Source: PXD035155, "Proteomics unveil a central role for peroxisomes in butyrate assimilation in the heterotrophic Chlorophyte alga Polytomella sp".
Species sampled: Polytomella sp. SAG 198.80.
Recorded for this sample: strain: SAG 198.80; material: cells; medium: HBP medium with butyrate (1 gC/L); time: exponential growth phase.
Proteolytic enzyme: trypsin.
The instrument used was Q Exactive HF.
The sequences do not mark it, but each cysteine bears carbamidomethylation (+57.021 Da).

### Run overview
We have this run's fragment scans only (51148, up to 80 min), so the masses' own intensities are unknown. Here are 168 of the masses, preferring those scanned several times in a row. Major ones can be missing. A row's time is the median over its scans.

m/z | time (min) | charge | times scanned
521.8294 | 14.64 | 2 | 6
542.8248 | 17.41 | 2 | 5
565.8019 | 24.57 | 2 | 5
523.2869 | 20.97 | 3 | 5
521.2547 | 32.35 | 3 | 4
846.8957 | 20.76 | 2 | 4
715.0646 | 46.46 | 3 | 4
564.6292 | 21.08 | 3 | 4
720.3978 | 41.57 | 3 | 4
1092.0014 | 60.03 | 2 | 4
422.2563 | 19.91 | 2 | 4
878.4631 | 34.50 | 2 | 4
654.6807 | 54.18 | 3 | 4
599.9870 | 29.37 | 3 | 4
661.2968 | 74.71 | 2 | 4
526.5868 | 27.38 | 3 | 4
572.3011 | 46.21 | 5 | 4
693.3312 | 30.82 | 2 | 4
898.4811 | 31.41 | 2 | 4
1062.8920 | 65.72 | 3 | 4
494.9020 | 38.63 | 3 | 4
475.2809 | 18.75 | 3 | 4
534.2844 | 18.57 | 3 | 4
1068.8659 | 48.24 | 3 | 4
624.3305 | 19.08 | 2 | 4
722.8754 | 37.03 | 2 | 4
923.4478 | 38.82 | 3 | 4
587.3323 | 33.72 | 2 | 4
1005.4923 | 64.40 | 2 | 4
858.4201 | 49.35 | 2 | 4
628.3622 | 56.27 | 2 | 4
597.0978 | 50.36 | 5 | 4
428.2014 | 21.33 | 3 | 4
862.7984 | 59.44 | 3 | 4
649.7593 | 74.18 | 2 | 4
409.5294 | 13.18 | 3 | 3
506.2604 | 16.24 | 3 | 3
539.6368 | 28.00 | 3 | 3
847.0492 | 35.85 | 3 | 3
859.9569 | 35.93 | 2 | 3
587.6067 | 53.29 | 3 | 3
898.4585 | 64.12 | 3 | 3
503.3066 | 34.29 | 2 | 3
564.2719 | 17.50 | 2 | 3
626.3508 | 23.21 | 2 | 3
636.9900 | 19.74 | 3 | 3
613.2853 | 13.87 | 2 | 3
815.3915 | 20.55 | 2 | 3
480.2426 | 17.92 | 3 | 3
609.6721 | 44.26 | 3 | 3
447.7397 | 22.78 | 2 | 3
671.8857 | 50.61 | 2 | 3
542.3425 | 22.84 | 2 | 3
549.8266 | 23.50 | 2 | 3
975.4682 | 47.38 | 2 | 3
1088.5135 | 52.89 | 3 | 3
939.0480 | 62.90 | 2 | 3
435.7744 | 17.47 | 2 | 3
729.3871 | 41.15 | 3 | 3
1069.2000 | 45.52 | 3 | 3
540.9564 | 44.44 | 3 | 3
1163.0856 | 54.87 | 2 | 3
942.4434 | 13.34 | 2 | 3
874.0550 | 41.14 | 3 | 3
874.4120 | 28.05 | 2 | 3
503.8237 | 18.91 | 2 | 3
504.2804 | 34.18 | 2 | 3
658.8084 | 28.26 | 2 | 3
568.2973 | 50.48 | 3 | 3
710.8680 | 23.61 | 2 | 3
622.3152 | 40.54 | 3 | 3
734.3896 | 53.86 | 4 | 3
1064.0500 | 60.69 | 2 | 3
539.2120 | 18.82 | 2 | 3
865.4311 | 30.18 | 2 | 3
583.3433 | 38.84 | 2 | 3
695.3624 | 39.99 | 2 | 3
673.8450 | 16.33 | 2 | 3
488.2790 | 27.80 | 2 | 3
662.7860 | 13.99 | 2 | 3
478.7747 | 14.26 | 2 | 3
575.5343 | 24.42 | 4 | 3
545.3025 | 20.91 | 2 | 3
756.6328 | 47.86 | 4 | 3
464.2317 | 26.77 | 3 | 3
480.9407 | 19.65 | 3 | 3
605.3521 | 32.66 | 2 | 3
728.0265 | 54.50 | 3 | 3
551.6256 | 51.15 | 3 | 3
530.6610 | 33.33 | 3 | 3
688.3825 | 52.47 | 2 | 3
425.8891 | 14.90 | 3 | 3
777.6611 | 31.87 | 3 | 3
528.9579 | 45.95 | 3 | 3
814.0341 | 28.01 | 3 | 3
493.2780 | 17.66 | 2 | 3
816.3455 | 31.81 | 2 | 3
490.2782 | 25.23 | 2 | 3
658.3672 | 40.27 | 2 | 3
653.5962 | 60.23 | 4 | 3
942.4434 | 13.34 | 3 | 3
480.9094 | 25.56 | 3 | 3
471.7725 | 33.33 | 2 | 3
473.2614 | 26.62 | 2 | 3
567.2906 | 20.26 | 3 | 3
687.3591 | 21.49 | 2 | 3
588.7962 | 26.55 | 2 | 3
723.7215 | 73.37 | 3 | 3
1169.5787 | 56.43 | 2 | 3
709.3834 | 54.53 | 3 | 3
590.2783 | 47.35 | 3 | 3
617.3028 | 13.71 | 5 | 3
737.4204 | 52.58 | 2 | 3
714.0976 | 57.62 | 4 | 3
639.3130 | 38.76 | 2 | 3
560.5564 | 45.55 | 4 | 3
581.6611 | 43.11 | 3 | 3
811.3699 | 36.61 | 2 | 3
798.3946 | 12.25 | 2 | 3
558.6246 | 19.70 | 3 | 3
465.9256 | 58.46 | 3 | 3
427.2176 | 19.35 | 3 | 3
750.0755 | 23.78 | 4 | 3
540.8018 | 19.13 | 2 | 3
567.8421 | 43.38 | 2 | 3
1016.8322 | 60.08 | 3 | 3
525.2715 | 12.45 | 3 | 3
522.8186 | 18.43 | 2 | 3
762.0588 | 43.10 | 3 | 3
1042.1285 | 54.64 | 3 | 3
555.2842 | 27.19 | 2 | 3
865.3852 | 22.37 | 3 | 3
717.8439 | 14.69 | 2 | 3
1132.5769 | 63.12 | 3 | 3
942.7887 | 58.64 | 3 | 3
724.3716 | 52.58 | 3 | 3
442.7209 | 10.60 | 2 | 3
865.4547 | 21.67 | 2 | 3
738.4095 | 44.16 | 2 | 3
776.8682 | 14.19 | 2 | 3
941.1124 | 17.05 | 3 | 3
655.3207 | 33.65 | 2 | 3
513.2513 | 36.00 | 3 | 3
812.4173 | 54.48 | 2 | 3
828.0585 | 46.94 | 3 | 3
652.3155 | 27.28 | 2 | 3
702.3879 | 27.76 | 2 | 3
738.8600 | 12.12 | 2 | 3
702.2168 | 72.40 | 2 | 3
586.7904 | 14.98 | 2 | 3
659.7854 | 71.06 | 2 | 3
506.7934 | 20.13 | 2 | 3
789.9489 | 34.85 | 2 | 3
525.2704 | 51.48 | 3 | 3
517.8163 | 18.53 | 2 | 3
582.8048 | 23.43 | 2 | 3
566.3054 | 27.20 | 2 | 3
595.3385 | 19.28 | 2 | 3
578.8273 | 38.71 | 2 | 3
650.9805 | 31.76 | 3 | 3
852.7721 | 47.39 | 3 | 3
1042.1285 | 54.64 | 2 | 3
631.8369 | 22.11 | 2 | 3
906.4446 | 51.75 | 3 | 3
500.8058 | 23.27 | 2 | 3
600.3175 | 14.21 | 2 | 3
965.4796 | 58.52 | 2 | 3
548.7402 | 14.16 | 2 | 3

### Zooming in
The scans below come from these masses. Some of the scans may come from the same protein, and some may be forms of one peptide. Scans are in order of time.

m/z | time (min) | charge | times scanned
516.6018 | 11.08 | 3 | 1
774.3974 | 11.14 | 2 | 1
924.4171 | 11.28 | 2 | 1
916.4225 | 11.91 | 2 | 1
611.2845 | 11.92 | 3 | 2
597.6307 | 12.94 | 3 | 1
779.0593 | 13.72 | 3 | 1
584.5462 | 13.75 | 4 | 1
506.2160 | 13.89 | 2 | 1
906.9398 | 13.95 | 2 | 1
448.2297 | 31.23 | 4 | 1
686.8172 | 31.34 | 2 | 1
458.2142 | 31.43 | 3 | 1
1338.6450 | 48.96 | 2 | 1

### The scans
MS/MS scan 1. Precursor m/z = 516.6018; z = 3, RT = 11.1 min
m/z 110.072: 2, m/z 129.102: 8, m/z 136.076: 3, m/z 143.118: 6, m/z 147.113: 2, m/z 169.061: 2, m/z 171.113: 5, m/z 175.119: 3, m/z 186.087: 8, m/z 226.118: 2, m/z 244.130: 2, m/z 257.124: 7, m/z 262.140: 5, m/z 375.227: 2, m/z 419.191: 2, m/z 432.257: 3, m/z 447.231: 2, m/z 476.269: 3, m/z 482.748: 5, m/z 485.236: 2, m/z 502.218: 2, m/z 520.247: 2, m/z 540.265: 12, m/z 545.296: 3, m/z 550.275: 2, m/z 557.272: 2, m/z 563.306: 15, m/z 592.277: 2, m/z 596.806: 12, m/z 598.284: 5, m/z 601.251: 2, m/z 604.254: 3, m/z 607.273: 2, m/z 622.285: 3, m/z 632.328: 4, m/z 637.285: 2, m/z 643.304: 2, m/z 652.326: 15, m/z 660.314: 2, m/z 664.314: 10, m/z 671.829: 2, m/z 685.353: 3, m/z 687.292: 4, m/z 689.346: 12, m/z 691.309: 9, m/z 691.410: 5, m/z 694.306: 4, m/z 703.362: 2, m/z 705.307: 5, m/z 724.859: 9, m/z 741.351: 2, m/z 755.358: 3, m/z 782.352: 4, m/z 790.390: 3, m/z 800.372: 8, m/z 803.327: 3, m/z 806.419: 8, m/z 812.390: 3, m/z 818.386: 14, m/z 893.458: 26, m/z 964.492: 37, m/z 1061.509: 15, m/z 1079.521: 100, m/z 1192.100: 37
Assigned peaks:
- 147.113: y(1)
- 262.140: y(2)
- 375.227: y(3)
- 476.269: y(4)
- 563.306: y(5)
- 691.410: y(6)
- 806.419: y(7)
- 893.458: y(8)
- 447.231: y(8)(2+)
- 964.492: y(9)
- 482.748: y(9)(2+)
- 1079.521: y(10)
- 540.265: y(10)(2+)
- 596.806: y(11)(2+)
- 689.346: y(13)(2+)
- 724.859: y(14)(2+)
- 171.113: b(2)
- 129.102: y(1)-18
- 244.130: y(2)-18
- 545.296: y(5)-18
- 1061.509: y(10)-18
- 652.326: y(12)-17(2+)
- 143.118: a(2)
- 186.087: internal-GQ
- 257.124: internal-AGQ
Peptide candidates: {"VAGQIDASDKSTIDK": 0.99}
Protein: Heat shock protein 70 (PPAR00522_LOCUS20718, A0A7S0YS78, Polytomella parva)

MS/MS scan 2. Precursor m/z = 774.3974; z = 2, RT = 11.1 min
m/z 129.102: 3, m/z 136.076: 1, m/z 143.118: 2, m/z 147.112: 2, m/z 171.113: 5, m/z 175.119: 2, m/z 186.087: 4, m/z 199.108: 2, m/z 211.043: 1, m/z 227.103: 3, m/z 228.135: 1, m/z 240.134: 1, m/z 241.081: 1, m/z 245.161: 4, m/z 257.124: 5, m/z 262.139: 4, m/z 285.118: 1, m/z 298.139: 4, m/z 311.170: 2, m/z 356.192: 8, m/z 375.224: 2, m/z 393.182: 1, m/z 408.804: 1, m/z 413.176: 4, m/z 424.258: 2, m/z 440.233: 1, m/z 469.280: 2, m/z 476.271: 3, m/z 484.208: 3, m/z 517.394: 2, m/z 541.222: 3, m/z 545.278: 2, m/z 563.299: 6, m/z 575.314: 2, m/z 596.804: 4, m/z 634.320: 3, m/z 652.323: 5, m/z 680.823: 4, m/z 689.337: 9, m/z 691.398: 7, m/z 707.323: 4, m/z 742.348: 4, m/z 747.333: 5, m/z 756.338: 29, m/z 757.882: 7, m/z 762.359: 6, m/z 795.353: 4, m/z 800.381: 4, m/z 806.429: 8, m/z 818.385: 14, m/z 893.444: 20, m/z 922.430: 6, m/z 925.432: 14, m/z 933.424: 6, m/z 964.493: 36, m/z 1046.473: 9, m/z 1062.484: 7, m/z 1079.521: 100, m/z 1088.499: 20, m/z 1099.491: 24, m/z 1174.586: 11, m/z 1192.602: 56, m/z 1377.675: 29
Same neutral mass as scan 1, in a different charge state and at about the same time. Recurring here: scan 1's y(4), y(5), y(6), y(7), y(9), y(10), y(11)(2+) and y(13)(2+).
Assigned peaks:
- 147.112: y(1)
- 262.139: y(2)
- 375.224: y(3)
- 476.271: y(4)
- 563.299: y(5)
- 691.398: y(6)
- 806.429: y(7)
- 964.493: y(9)
- 1079.521: y(10)
- 1192.602: y(11)
- 596.804: y(11)(2+)
- 1377.675: y(13)
- 689.337: y(13)(2+)
- 171.113: b(2)
- 228.135: b(3)
- 356.192: b(4)
- 469.280: b(5)
- 129.102: y(1)-18
- 1062.484: y(10)-17
- 1174.586: y(11)-18
- 652.323: y(12)-17(2+)
- 143.118: a(2)
- 186.087: internal-GQ
- 257.124: internal-AGQ
Peptide candidates: {"VAGQIDASDKSTIDK": 0.99}
Protein: Heat shock protein 70 (PPAR00522_LOCUS20718, A0A7S0YS78, Polytomella parva)

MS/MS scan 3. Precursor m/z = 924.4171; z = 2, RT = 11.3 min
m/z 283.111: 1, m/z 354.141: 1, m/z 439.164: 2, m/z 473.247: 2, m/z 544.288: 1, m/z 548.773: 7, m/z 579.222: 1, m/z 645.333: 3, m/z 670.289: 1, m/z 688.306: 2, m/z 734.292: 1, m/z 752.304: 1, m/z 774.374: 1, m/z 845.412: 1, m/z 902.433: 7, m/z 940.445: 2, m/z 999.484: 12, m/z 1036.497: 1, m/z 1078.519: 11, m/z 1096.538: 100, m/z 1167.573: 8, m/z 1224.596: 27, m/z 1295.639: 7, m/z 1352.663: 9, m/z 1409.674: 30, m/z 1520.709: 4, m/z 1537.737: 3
Assigned peaks:
- 473.247: y(5)
- 544.288: y(6)
- 645.333: y(7)
- 774.374: y(8)
- 845.412: y(9)
- 902.433: y(10)
- 999.484: y(11)
- 1096.538: y(12)
- 548.773: y(12)(2+)
- 1167.573: y(13)
- 1224.596: y(14)
- 1295.639: y(15)
- 1352.663: y(16)
- 1409.674: y(17)
- 1537.737: y(18)
- 439.164: b(3)
- 752.304: b(8)
- 1078.519: y(12)-18
- 1520.709: y(18)-17
- 688.306: b(8)-64
- 734.292: b(8)-18
- 283.111: a(2)
Peptide candidates: {"M(ox)YQGGAGAPPGAETAGPGSR": 0.99}
Protein: Heat shock protein 70 (PPAR00522_LOCUS20718, A0A7S0YS78, Polytomella parva)

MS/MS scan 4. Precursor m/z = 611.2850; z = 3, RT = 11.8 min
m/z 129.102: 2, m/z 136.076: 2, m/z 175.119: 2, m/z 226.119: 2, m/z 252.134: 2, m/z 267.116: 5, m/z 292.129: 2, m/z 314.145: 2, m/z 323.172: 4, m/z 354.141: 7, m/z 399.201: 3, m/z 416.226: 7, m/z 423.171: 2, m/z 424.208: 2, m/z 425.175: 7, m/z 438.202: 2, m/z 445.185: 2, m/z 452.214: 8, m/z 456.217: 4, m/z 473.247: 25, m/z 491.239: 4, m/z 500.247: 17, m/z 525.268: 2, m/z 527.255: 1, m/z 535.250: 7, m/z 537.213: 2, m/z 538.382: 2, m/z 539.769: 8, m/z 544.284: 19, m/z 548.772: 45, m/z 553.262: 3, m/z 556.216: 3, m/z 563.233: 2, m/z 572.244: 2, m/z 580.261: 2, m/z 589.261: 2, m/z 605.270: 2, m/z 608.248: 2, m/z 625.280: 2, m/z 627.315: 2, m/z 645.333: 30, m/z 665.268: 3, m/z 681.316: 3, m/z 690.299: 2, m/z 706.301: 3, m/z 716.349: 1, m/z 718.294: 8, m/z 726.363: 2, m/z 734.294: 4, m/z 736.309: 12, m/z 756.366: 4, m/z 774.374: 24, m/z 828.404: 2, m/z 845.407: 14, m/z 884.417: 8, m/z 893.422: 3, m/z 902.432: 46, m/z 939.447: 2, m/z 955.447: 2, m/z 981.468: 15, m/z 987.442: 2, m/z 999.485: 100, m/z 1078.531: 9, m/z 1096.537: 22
Relative to scan 3, this peptide measures about 15.99 Da lighter. Recurring here: scan 3's y(6), y(7), y(8), y(9), y(10), y(11), y(12) and y(12)(2+). Shifted by that mass: scan 3's b(3) to 423.171, b(8) to 736.309.
Assigned peaks:
- 175.119: y(1)
- 416.226: y(4)
- 473.247: y(5)
- 544.284: y(6)
- 645.333: y(7)
- 323.172: y(7)(2+)
- 774.374: y(8)
- 845.407: y(9)
- 902.432: y(10)
- 999.485: y(11)
- 500.247: y(11)(2+)
- 1096.537: y(12)
- 548.772: y(12)(2+)
- 423.171: b(3)
- 537.213: b(5)
- 608.248: b(6)
- 665.268: b(7)
- 736.309: b(8)
- 987.442: b(11)
- 399.201: y(4)-17
- 456.217: y(5)-17
- 527.255: y(6)-17
- 627.315: y(7)-18
- 756.366: y(8)-18
- 884.417: y(10)-18
- 981.468: y(11)-18
- 491.239: y(11)-18(2+)
- 1078.531: y(12)-18
- 539.769: y(12)-18(2+)
- 718.294: b(8)-18
- 267.116: a(2)
- 226.119: internal-GAP
- 252.134: internal-PPG
- 292.129: internal-YQ
- 314.145: internal-QGGA
- 452.214: internal-PPGAE
- 553.262: internal-PPGAET
- 136.076: immonium Y
Peptide candidates: {"MYQGGAGAPPGAETAGPGSR": 0.99}
Protein: Heat shock protein 70 (PPAR00522_LOCUS20718, A0A7S0YS78, Polytomella parva)

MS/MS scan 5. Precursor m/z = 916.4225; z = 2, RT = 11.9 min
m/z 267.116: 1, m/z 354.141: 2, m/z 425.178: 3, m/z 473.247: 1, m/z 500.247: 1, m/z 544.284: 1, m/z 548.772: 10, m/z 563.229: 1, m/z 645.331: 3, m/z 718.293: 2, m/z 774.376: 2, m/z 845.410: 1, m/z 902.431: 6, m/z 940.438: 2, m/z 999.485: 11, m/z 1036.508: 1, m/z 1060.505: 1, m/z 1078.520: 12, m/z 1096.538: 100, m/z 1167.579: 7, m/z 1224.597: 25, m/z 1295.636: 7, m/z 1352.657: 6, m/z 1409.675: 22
Same neutral mass as scan 4, at another charge and at about the same time. The peaks in common include scan 4's y(7), y(8), y(9), y(10), y(11), y(11)(2+), y(12) and y(12)(2+).
Assigned peaks:
- 473.247: y(5)
- 544.284: y(6)
- 645.331: y(7)
- 774.376: y(8)
- 845.410: y(9)
- 902.431: y(10)
- 999.485: y(11)
- 500.247: y(11)(2+)
- 1096.538: y(12)
- 548.772: y(12)(2+)
- 1167.579: y(13)
- 1224.597: y(14)
- 1295.636: y(15)
- 1352.657: y(16)
- 1409.675: y(17)
- 1078.520: y(12)-18
- 718.293: b(8)-18
- 267.116: a(2)
Peptide candidates: {"MYQGGAGAPPGAETAGPGSR": 0.99}
Protein: Heat shock protein 70 (PPAR00522_LOCUS20718, A0A7S0YS78, Polytomella parva)

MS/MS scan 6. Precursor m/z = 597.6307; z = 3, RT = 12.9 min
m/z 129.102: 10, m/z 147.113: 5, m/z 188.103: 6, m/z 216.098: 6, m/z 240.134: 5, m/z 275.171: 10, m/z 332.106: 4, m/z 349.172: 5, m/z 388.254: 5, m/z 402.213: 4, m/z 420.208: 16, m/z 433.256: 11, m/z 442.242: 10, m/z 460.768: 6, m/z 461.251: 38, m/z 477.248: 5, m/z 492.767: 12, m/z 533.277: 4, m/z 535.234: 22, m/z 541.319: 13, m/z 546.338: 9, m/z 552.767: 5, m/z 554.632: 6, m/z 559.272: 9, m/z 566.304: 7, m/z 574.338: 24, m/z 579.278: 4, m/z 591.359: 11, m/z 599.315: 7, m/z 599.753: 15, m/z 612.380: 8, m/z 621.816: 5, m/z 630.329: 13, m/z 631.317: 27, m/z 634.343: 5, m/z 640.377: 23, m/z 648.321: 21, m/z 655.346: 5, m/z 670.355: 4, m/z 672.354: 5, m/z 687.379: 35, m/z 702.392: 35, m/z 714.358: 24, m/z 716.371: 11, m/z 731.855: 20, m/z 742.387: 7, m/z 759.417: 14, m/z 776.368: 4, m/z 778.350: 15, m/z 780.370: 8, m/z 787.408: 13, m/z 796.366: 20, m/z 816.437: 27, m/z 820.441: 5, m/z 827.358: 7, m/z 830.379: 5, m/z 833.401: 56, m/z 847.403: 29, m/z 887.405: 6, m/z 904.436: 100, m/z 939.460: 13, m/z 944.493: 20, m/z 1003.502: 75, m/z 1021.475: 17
Assigned peaks:
- 147.113: y(1)
- 349.172: y(3)
- 420.208: y(4)
- 535.234: y(5)
- 648.321: y(6)
- 833.401: y(8)
- 904.436: y(9)
- 1003.502: y(10)
- 566.304: y(11)(2+)
- 731.855: y(14)(2+)
- 216.098: b(2)
- 129.102: y(1)-18
- 887.405: y(9)-17
- 621.816: y(12)-18(2+)
- 188.103: a(2)
- 332.106: internal-SDE
Peptide candidates: {"NTLSDEKVAGQIDASDK": 0.99}
Protein: Heat shock protein 70 (PPAR00522_LOCUS20718, A0A7S0YS78, Polytomella parva)

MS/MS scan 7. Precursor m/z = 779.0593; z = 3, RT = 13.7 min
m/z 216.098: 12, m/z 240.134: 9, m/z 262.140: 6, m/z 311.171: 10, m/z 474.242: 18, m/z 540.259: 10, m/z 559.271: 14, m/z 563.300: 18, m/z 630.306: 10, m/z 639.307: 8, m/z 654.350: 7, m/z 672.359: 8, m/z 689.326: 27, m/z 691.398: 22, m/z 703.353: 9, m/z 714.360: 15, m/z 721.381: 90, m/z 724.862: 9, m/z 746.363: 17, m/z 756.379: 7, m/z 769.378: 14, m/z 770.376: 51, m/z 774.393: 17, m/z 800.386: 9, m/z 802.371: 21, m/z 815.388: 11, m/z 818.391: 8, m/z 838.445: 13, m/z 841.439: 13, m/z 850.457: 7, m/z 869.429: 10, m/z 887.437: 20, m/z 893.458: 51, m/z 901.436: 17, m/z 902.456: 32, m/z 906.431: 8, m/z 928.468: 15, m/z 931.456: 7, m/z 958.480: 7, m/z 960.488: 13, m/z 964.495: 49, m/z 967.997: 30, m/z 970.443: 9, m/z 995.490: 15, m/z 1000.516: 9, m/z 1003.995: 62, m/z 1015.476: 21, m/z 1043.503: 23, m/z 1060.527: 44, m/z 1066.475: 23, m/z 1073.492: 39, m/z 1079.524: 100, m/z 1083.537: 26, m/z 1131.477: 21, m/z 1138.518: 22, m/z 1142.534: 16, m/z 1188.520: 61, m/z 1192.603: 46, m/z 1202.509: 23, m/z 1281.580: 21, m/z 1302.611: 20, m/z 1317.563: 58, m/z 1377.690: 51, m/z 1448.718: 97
Compared with scan 6, this peptide measures about 544.29 Da heavier. Recurring here: scan 6's b(2). Shifted by that mass: scan 6's y(1) to 691.398 (y(6) here), y(3) to 893.458 (y(8) here), y(4) to 964.495 (y(9) here), y(5) to 1079.524 (y(10) here), y(6) to 1192.603 (y(11) here).
Assigned peaks:
- 262.140: y(2)
- 563.300: y(5)
- 691.398: y(6)
- 893.458: y(8)
- 964.495: y(9)
- 1079.524: y(10)
- 540.259: y(10)(2+)
- 1192.603: y(11)
- 1377.690: y(13)
- 1448.718: y(14)
- 724.862: y(14)(2+)
- 774.393: y(15)(2+)
- 838.445: y(16)(2+)
- 960.488: y(18)(2+)
- 1003.995: y(19)(2+)
- 1060.527: y(20)(2+)
- 216.098: b(2)
- 887.437: b(8)
- 958.480: b(9)
- 474.242: y(9)-17(2+)
- 995.490: y(19)-17(2+)
- 311.171: b(3)-18
- 770.376: b(7)-18
- 869.429: b(8)-18
- 756.379: b(15)-18(2+)
Peptide candidates: {"NTLSDEKVAGQIDASDKSTIDK": 0.99}
Protein: Heat shock protein 70 (PPAR00522_LOCUS20718, A0A7S0YS78, Polytomella parva)

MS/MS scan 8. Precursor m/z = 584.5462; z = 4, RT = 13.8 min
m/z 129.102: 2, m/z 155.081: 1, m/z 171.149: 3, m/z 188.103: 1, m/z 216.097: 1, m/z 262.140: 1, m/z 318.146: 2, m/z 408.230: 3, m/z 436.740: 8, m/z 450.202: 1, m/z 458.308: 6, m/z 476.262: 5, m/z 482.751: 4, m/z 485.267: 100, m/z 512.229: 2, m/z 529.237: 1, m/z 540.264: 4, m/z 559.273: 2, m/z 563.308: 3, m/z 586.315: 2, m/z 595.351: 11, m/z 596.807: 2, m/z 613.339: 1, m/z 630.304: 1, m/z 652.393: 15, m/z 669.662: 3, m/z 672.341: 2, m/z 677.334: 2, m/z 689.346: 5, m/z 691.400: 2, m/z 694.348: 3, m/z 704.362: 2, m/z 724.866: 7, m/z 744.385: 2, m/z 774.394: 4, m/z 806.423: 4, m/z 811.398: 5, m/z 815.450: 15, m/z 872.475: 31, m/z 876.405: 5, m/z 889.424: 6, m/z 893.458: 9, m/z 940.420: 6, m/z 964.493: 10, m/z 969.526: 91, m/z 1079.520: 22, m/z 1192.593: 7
Same neutral mass as scan 7, at another charge and at about the same time. Shared peaks include scan 7's y(5), y(6), y(8), y(9), y(10), y(10)(2+), y(14)(2+) and y(15)(2+).
Assigned peaks:
- 262.140: y(2)
- 563.308: y(5)
- 691.400: y(6)
- 806.423: y(7)
- 893.458: y(8)
- 964.493: y(9)
- 482.751: y(9)(2+)
- 1079.520: y(10)
- 540.264: y(10)(2+)
- 596.807: y(11)(2+)
- 689.346: y(13)(2+)
- 724.866: y(14)(2+)
- 774.394: y(15)(2+)
- 669.662: y(19)(3+)
- 216.097: b(2)
- 129.102: y(1)-18
- 677.334: b(13)-18(2+)
- 188.103: a(2)
Peptide candidates: {"NTLSDEKVAGQIDASDKSTIDK": 0.99}
Protein: Heat shock protein 70 (PPAR00522_LOCUS20718, A0A7S0YS78, Polytomella parva)

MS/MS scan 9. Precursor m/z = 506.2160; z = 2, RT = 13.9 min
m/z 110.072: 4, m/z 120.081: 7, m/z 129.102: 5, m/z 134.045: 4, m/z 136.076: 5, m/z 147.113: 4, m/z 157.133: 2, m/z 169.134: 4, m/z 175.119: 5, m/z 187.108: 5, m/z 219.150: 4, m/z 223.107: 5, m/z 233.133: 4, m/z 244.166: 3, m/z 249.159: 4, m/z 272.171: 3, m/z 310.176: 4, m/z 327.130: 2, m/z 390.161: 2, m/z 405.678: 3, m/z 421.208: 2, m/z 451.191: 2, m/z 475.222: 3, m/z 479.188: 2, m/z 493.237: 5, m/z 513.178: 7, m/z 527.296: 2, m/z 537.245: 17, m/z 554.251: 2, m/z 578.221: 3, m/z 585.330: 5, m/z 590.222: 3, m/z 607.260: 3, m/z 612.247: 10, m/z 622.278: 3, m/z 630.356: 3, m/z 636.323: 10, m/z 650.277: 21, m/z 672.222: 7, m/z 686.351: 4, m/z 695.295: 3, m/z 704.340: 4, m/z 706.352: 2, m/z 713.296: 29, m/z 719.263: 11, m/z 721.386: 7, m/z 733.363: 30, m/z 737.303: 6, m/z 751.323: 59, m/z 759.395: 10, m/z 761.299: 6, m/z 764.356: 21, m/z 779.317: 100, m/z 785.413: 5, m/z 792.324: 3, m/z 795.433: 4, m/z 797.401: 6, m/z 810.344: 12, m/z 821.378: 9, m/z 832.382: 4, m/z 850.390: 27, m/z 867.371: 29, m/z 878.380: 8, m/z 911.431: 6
Assigned peaks:
- 134.045: y(1)
- 513.178: y(4)
- 612.247: y(5)
- 713.296: y(6)
- 810.344: y(7)
- 867.371: y(8)
- 779.317: b(8)
- 878.380: b(9)
- 695.295: y(6)-18
- 792.324: y(7)-18
- 761.299: b(8)-18
- 751.323: a(8)
- 850.390: a(9)
Peptide candidates: {"GSGPTVEEVD and a sodium ion in place of a proton (+21.982 Da), position not fixed by the fragments": 0.90}
Protein: Heat shock protein 70 (PPAR00522_LOCUS20718, A0A7S0YS78, Polytomella parva)

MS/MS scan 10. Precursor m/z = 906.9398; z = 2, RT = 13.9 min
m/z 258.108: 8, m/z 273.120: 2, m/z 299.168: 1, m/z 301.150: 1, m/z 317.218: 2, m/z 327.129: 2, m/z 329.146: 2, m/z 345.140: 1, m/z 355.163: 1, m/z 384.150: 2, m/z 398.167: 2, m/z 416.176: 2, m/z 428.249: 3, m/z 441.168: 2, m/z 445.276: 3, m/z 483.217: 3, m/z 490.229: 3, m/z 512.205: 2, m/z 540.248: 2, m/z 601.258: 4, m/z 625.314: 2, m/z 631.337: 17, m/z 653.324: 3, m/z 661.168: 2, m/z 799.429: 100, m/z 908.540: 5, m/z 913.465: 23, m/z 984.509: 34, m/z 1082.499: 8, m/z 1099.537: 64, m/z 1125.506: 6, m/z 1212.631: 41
Assigned peaks:
- 317.218: y(3)
- 445.276: y(4)
- 631.337: y(6)
- 799.429: y(8)
- 913.465: y(9)
- 984.509: y(10)
- 1099.537: y(11)
- 1212.631: y(12)
- 258.108: b(3)
- 329.146: b(4)
- 416.176: b(5)
- 601.258: b(7)
- 428.249: y(4)-17
- 1082.499: y(11)-17
- 398.167: b(5)-18
- 301.150: a(4)
- 273.120: internal-SGQ
- 299.168: internal-GQI
- 345.140: internal-ADAS
- 355.163: internal-PAGE
- 483.217: internal-PAGEQ
Peptide candidates: {"AADASGQIDANPAGEQGLK": 0.99}
Protein: Uncharacterized protein (PPAR00522_LOCUS756, A0A7S0UQN2, Polytomella parva)

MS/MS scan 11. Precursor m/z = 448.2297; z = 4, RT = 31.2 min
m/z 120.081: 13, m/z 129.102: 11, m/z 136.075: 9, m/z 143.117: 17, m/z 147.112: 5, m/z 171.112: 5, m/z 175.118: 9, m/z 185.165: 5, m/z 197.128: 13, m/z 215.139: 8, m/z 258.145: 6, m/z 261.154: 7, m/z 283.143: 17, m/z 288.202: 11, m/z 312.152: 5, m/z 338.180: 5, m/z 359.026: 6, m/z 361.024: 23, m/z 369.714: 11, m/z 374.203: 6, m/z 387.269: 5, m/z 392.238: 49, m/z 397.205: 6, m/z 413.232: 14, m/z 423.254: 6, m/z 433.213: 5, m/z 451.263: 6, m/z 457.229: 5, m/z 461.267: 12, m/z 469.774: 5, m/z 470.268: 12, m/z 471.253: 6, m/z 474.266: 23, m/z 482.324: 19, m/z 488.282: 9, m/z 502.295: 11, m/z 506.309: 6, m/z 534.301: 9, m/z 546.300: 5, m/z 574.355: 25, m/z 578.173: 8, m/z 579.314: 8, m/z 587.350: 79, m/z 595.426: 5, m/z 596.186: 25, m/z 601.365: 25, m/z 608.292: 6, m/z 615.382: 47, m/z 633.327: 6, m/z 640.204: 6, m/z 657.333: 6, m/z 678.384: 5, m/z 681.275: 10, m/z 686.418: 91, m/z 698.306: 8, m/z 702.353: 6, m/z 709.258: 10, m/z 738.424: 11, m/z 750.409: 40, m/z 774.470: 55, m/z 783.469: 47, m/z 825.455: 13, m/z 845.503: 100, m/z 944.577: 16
Assigned peaks:
- 175.118: y(1)
- 288.202: y(2)
- 451.263: y(3)
- 457.229: y(7)(2+)
- 215.139: b(2)
- 633.327: b(5)
- 197.128: b(2)-18
- 120.081: immonium F
- 136.075: immonium Y
Peptide candidates: {"TLRFDDKPDYSYLR selected as M+1": 0.55, "something else": 0.45}
Protein: non-specific serine/threonine protein kinase (PPAR00522_LOCUS7759, A0A7S0UWP0, Polytomella parva), if the peptide is right

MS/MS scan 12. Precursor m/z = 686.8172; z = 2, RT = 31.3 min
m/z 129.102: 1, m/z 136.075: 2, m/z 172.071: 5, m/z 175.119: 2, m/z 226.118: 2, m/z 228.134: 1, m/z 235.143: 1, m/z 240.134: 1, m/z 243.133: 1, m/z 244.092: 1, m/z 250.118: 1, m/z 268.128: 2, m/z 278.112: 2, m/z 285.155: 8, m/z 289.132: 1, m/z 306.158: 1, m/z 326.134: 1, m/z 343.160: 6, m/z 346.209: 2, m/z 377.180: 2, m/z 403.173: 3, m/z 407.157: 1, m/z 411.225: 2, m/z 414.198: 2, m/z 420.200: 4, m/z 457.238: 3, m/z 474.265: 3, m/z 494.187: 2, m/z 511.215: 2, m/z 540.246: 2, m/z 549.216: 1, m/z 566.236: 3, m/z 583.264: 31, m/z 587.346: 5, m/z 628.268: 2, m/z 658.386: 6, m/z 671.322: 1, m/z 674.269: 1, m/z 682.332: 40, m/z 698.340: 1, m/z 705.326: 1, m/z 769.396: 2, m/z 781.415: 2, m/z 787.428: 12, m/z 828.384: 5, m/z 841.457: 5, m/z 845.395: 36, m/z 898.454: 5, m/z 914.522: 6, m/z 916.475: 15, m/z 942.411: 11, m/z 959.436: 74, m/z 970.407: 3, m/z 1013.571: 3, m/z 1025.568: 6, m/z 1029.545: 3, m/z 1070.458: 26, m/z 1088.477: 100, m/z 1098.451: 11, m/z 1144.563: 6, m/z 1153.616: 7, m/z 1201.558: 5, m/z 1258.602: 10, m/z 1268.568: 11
Assigned peaks:
- 175.119: y(1)
- 306.158: y(2)
- 420.200: y(3)
- 583.264: y(4)
- 682.332: y(5)
- 845.395: y(6)
- 959.436: y(7)
- 1088.477: y(8)
- 1201.558: y(9)
- 172.071: b(2)
- 285.155: b(3)
- 414.198: b(4)
- 289.132: y(2)-17
- 403.173: y(3)-17
- 566.236: y(4)-17
- 942.411: y(7)-17
- 268.128: b(3)-17
- 511.215: b(5)-17
- 674.269: b(6)-17
- 243.133: internal-LE
- 244.092: internal-EN
- 250.118: internal-NY-28
- 278.112: internal-NY
- 377.180: internal-NYV
- 407.157: internal-ENY
- 540.246: internal-NYVY
- 136.075: immonium Y
Peptide candidates: {"NGLENYVYNMR": 0.99}
Protein: Heat shock protein 70 (PPAR00522_LOCUS20718, A0A7S0YS78, Polytomella parva)
Looks chimeric with: LNDLEEALQQAK, charge 2, m/z 686.36; its peaks: b(2) 228.134, b(3) 343.160, y(3) 346.209, y(4) 474.265, y(5) 587.346, y(6) 658.386, y(7) 787.428, b(8) 898.454, y(8) 916.475

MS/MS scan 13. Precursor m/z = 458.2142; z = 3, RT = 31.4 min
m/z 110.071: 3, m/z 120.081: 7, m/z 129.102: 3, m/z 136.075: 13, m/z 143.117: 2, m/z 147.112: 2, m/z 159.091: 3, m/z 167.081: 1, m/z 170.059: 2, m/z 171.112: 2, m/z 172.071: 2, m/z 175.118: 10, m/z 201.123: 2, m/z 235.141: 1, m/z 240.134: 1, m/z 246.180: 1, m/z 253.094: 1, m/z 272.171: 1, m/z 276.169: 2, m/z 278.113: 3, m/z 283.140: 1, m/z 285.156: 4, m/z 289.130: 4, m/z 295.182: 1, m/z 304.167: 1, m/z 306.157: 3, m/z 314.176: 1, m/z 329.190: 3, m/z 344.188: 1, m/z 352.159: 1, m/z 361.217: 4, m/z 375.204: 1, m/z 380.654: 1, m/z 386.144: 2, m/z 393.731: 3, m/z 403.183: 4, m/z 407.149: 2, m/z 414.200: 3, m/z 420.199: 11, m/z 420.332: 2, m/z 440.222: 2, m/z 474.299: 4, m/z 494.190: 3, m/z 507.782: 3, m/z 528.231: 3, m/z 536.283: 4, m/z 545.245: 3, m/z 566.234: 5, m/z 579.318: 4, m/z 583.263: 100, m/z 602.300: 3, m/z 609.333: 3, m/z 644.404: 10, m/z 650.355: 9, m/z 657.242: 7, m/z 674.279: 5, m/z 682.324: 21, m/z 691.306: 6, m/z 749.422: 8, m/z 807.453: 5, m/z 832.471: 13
Same neutral mass as scan 12, in a different charge state and at about the same time. The peaks in common include that scan's b(2), b(3), b(4), y(1), y(2), y(3), y(4) and y(5).
Assigned peaks:
- 175.118: y(1)
- 306.157: y(2)
- 420.199: y(3)
- 583.263: y(4)
- 682.324: y(5)
- 172.071: b(2)
- 285.156: b(3)
- 414.200: b(4)
- 528.231: b(5)
- 691.306: b(6)
- 289.130: y(2)-17
- 403.183: y(3)-17
- 566.234: y(4)-17
- 674.279: b(6)-17
- 143.117: internal-GL-28
- 171.112: internal-GL
- 278.113: internal-NY
- 136.075: immonium Y
Peptide candidates: {"NGLENYVYNMR": 0.99}
Protein: Heat shock protein 70 (PPAR00522_LOCUS20718, A0A7S0YS78, Polytomella parva)

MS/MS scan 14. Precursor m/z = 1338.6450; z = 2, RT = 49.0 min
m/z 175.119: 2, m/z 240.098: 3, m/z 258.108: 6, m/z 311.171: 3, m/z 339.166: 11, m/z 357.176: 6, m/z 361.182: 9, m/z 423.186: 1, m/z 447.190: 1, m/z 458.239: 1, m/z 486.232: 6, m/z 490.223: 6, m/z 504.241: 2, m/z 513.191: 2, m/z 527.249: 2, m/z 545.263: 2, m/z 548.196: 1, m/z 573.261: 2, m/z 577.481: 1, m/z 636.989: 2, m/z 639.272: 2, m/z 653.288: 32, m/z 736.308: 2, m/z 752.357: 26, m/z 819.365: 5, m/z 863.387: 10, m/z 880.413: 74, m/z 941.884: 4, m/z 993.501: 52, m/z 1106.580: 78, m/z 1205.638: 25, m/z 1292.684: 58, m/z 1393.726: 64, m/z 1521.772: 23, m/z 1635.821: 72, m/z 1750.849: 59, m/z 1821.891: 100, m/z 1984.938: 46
Assigned peaks:
- 175.119: y(1)
- 361.182: y(3)
- 490.223: y(4)
- 653.288: y(5)
- 752.357: y(6)
- 880.413: y(7)
- 993.501: y(8)
- 1106.580: y(9)
- 1205.638: y(10)
- 1292.684: y(11)
- 1393.726: y(12)
- 1521.772: y(13)
- 1635.821: y(14)
- 1750.849: y(15)
- 1821.891: y(16)
- 1984.938: y(17)
- 258.108: b(2)
- 357.176: b(3)
- 504.241: b(4)
- 863.387: y(7)-17
- 240.098: b(2)-18
- 339.166: b(3)-18
- 486.232: b(4)-18
- 573.261: b(5)-18
- 423.186: internal-STYA
Peptide candidates: {"EQVFSTYADNQTSVLIQVYEGER": 0.99}
Protein: Heat shock protein 70 (PPAR00522_LOCUS20718, A0A7S0YS78, Polytomella parva)

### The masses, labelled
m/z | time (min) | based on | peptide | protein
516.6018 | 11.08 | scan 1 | VAGQIDASDKSTIDK | Heat shock protein 70 (A0A7S0YS78)
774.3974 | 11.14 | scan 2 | VAGQIDASDKSTIDK | Heat shock protein 70 (A0A7S0YS78)
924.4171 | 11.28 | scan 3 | M(ox)YQGGAGAPPGAETAGPGSR | Heat shock protein 70 (A0A7S0YS78)
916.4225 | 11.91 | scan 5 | MYQGGAGAPPGAETAGPGSR | Heat shock protein 70 (A0A7S0YS78)
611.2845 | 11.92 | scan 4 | MYQGGAGAPPGAETAGPGSR | Heat shock protein 70 (A0A7S0YS78)
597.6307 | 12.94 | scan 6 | NTLSDEKVAGQIDASDK | Heat shock protein 70 (A0A7S0YS78)
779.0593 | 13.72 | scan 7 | NTLSDEKVAGQIDASDKSTIDK | Heat shock protein 70 (A0A7S0YS78)
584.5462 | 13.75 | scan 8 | NTLSDEKVAGQIDASDKSTIDK | Heat shock protein 70 (A0A7S0YS78)
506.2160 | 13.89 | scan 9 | GSGPTVEEVD and a sodium ion in place of a proton (+21.982 Da), position not fixed by the fragments | Heat shock protein 70 (A0A7S0YS78)
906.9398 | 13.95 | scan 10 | AADASGQIDANPAGEQGLK | Uncharacterized protein (A0A7S0UQN2)
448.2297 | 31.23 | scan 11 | TLRFDDKPDYSYLR selected as M+1 (uncertain) | non-specific serine/threonine protein kinase (A0A7S0UWP0), if the peptide is right
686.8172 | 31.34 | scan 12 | NGLENYVYNMR | Heat shock protein 70 (A0A7S0YS78)
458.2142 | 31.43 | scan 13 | NGLENYVYNMR | Heat shock protein 70 (A0A7S0YS78)
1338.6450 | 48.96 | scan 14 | EQVFSTYADNQTSVLIQVYEGER | Heat shock protein 70 (A0A7S0YS78)

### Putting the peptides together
- Scans 1, 2, 3, 4, 5, 6, 7, 8, 9, 12, 13 and 14: 7 peptides of Heat shock protein 70 (PPAR00522_LOCUS20718, A0A7S0YS78, Polytomella parva). These scans cover residues 431-453, 546-578 and 616-645 of its 645 residues.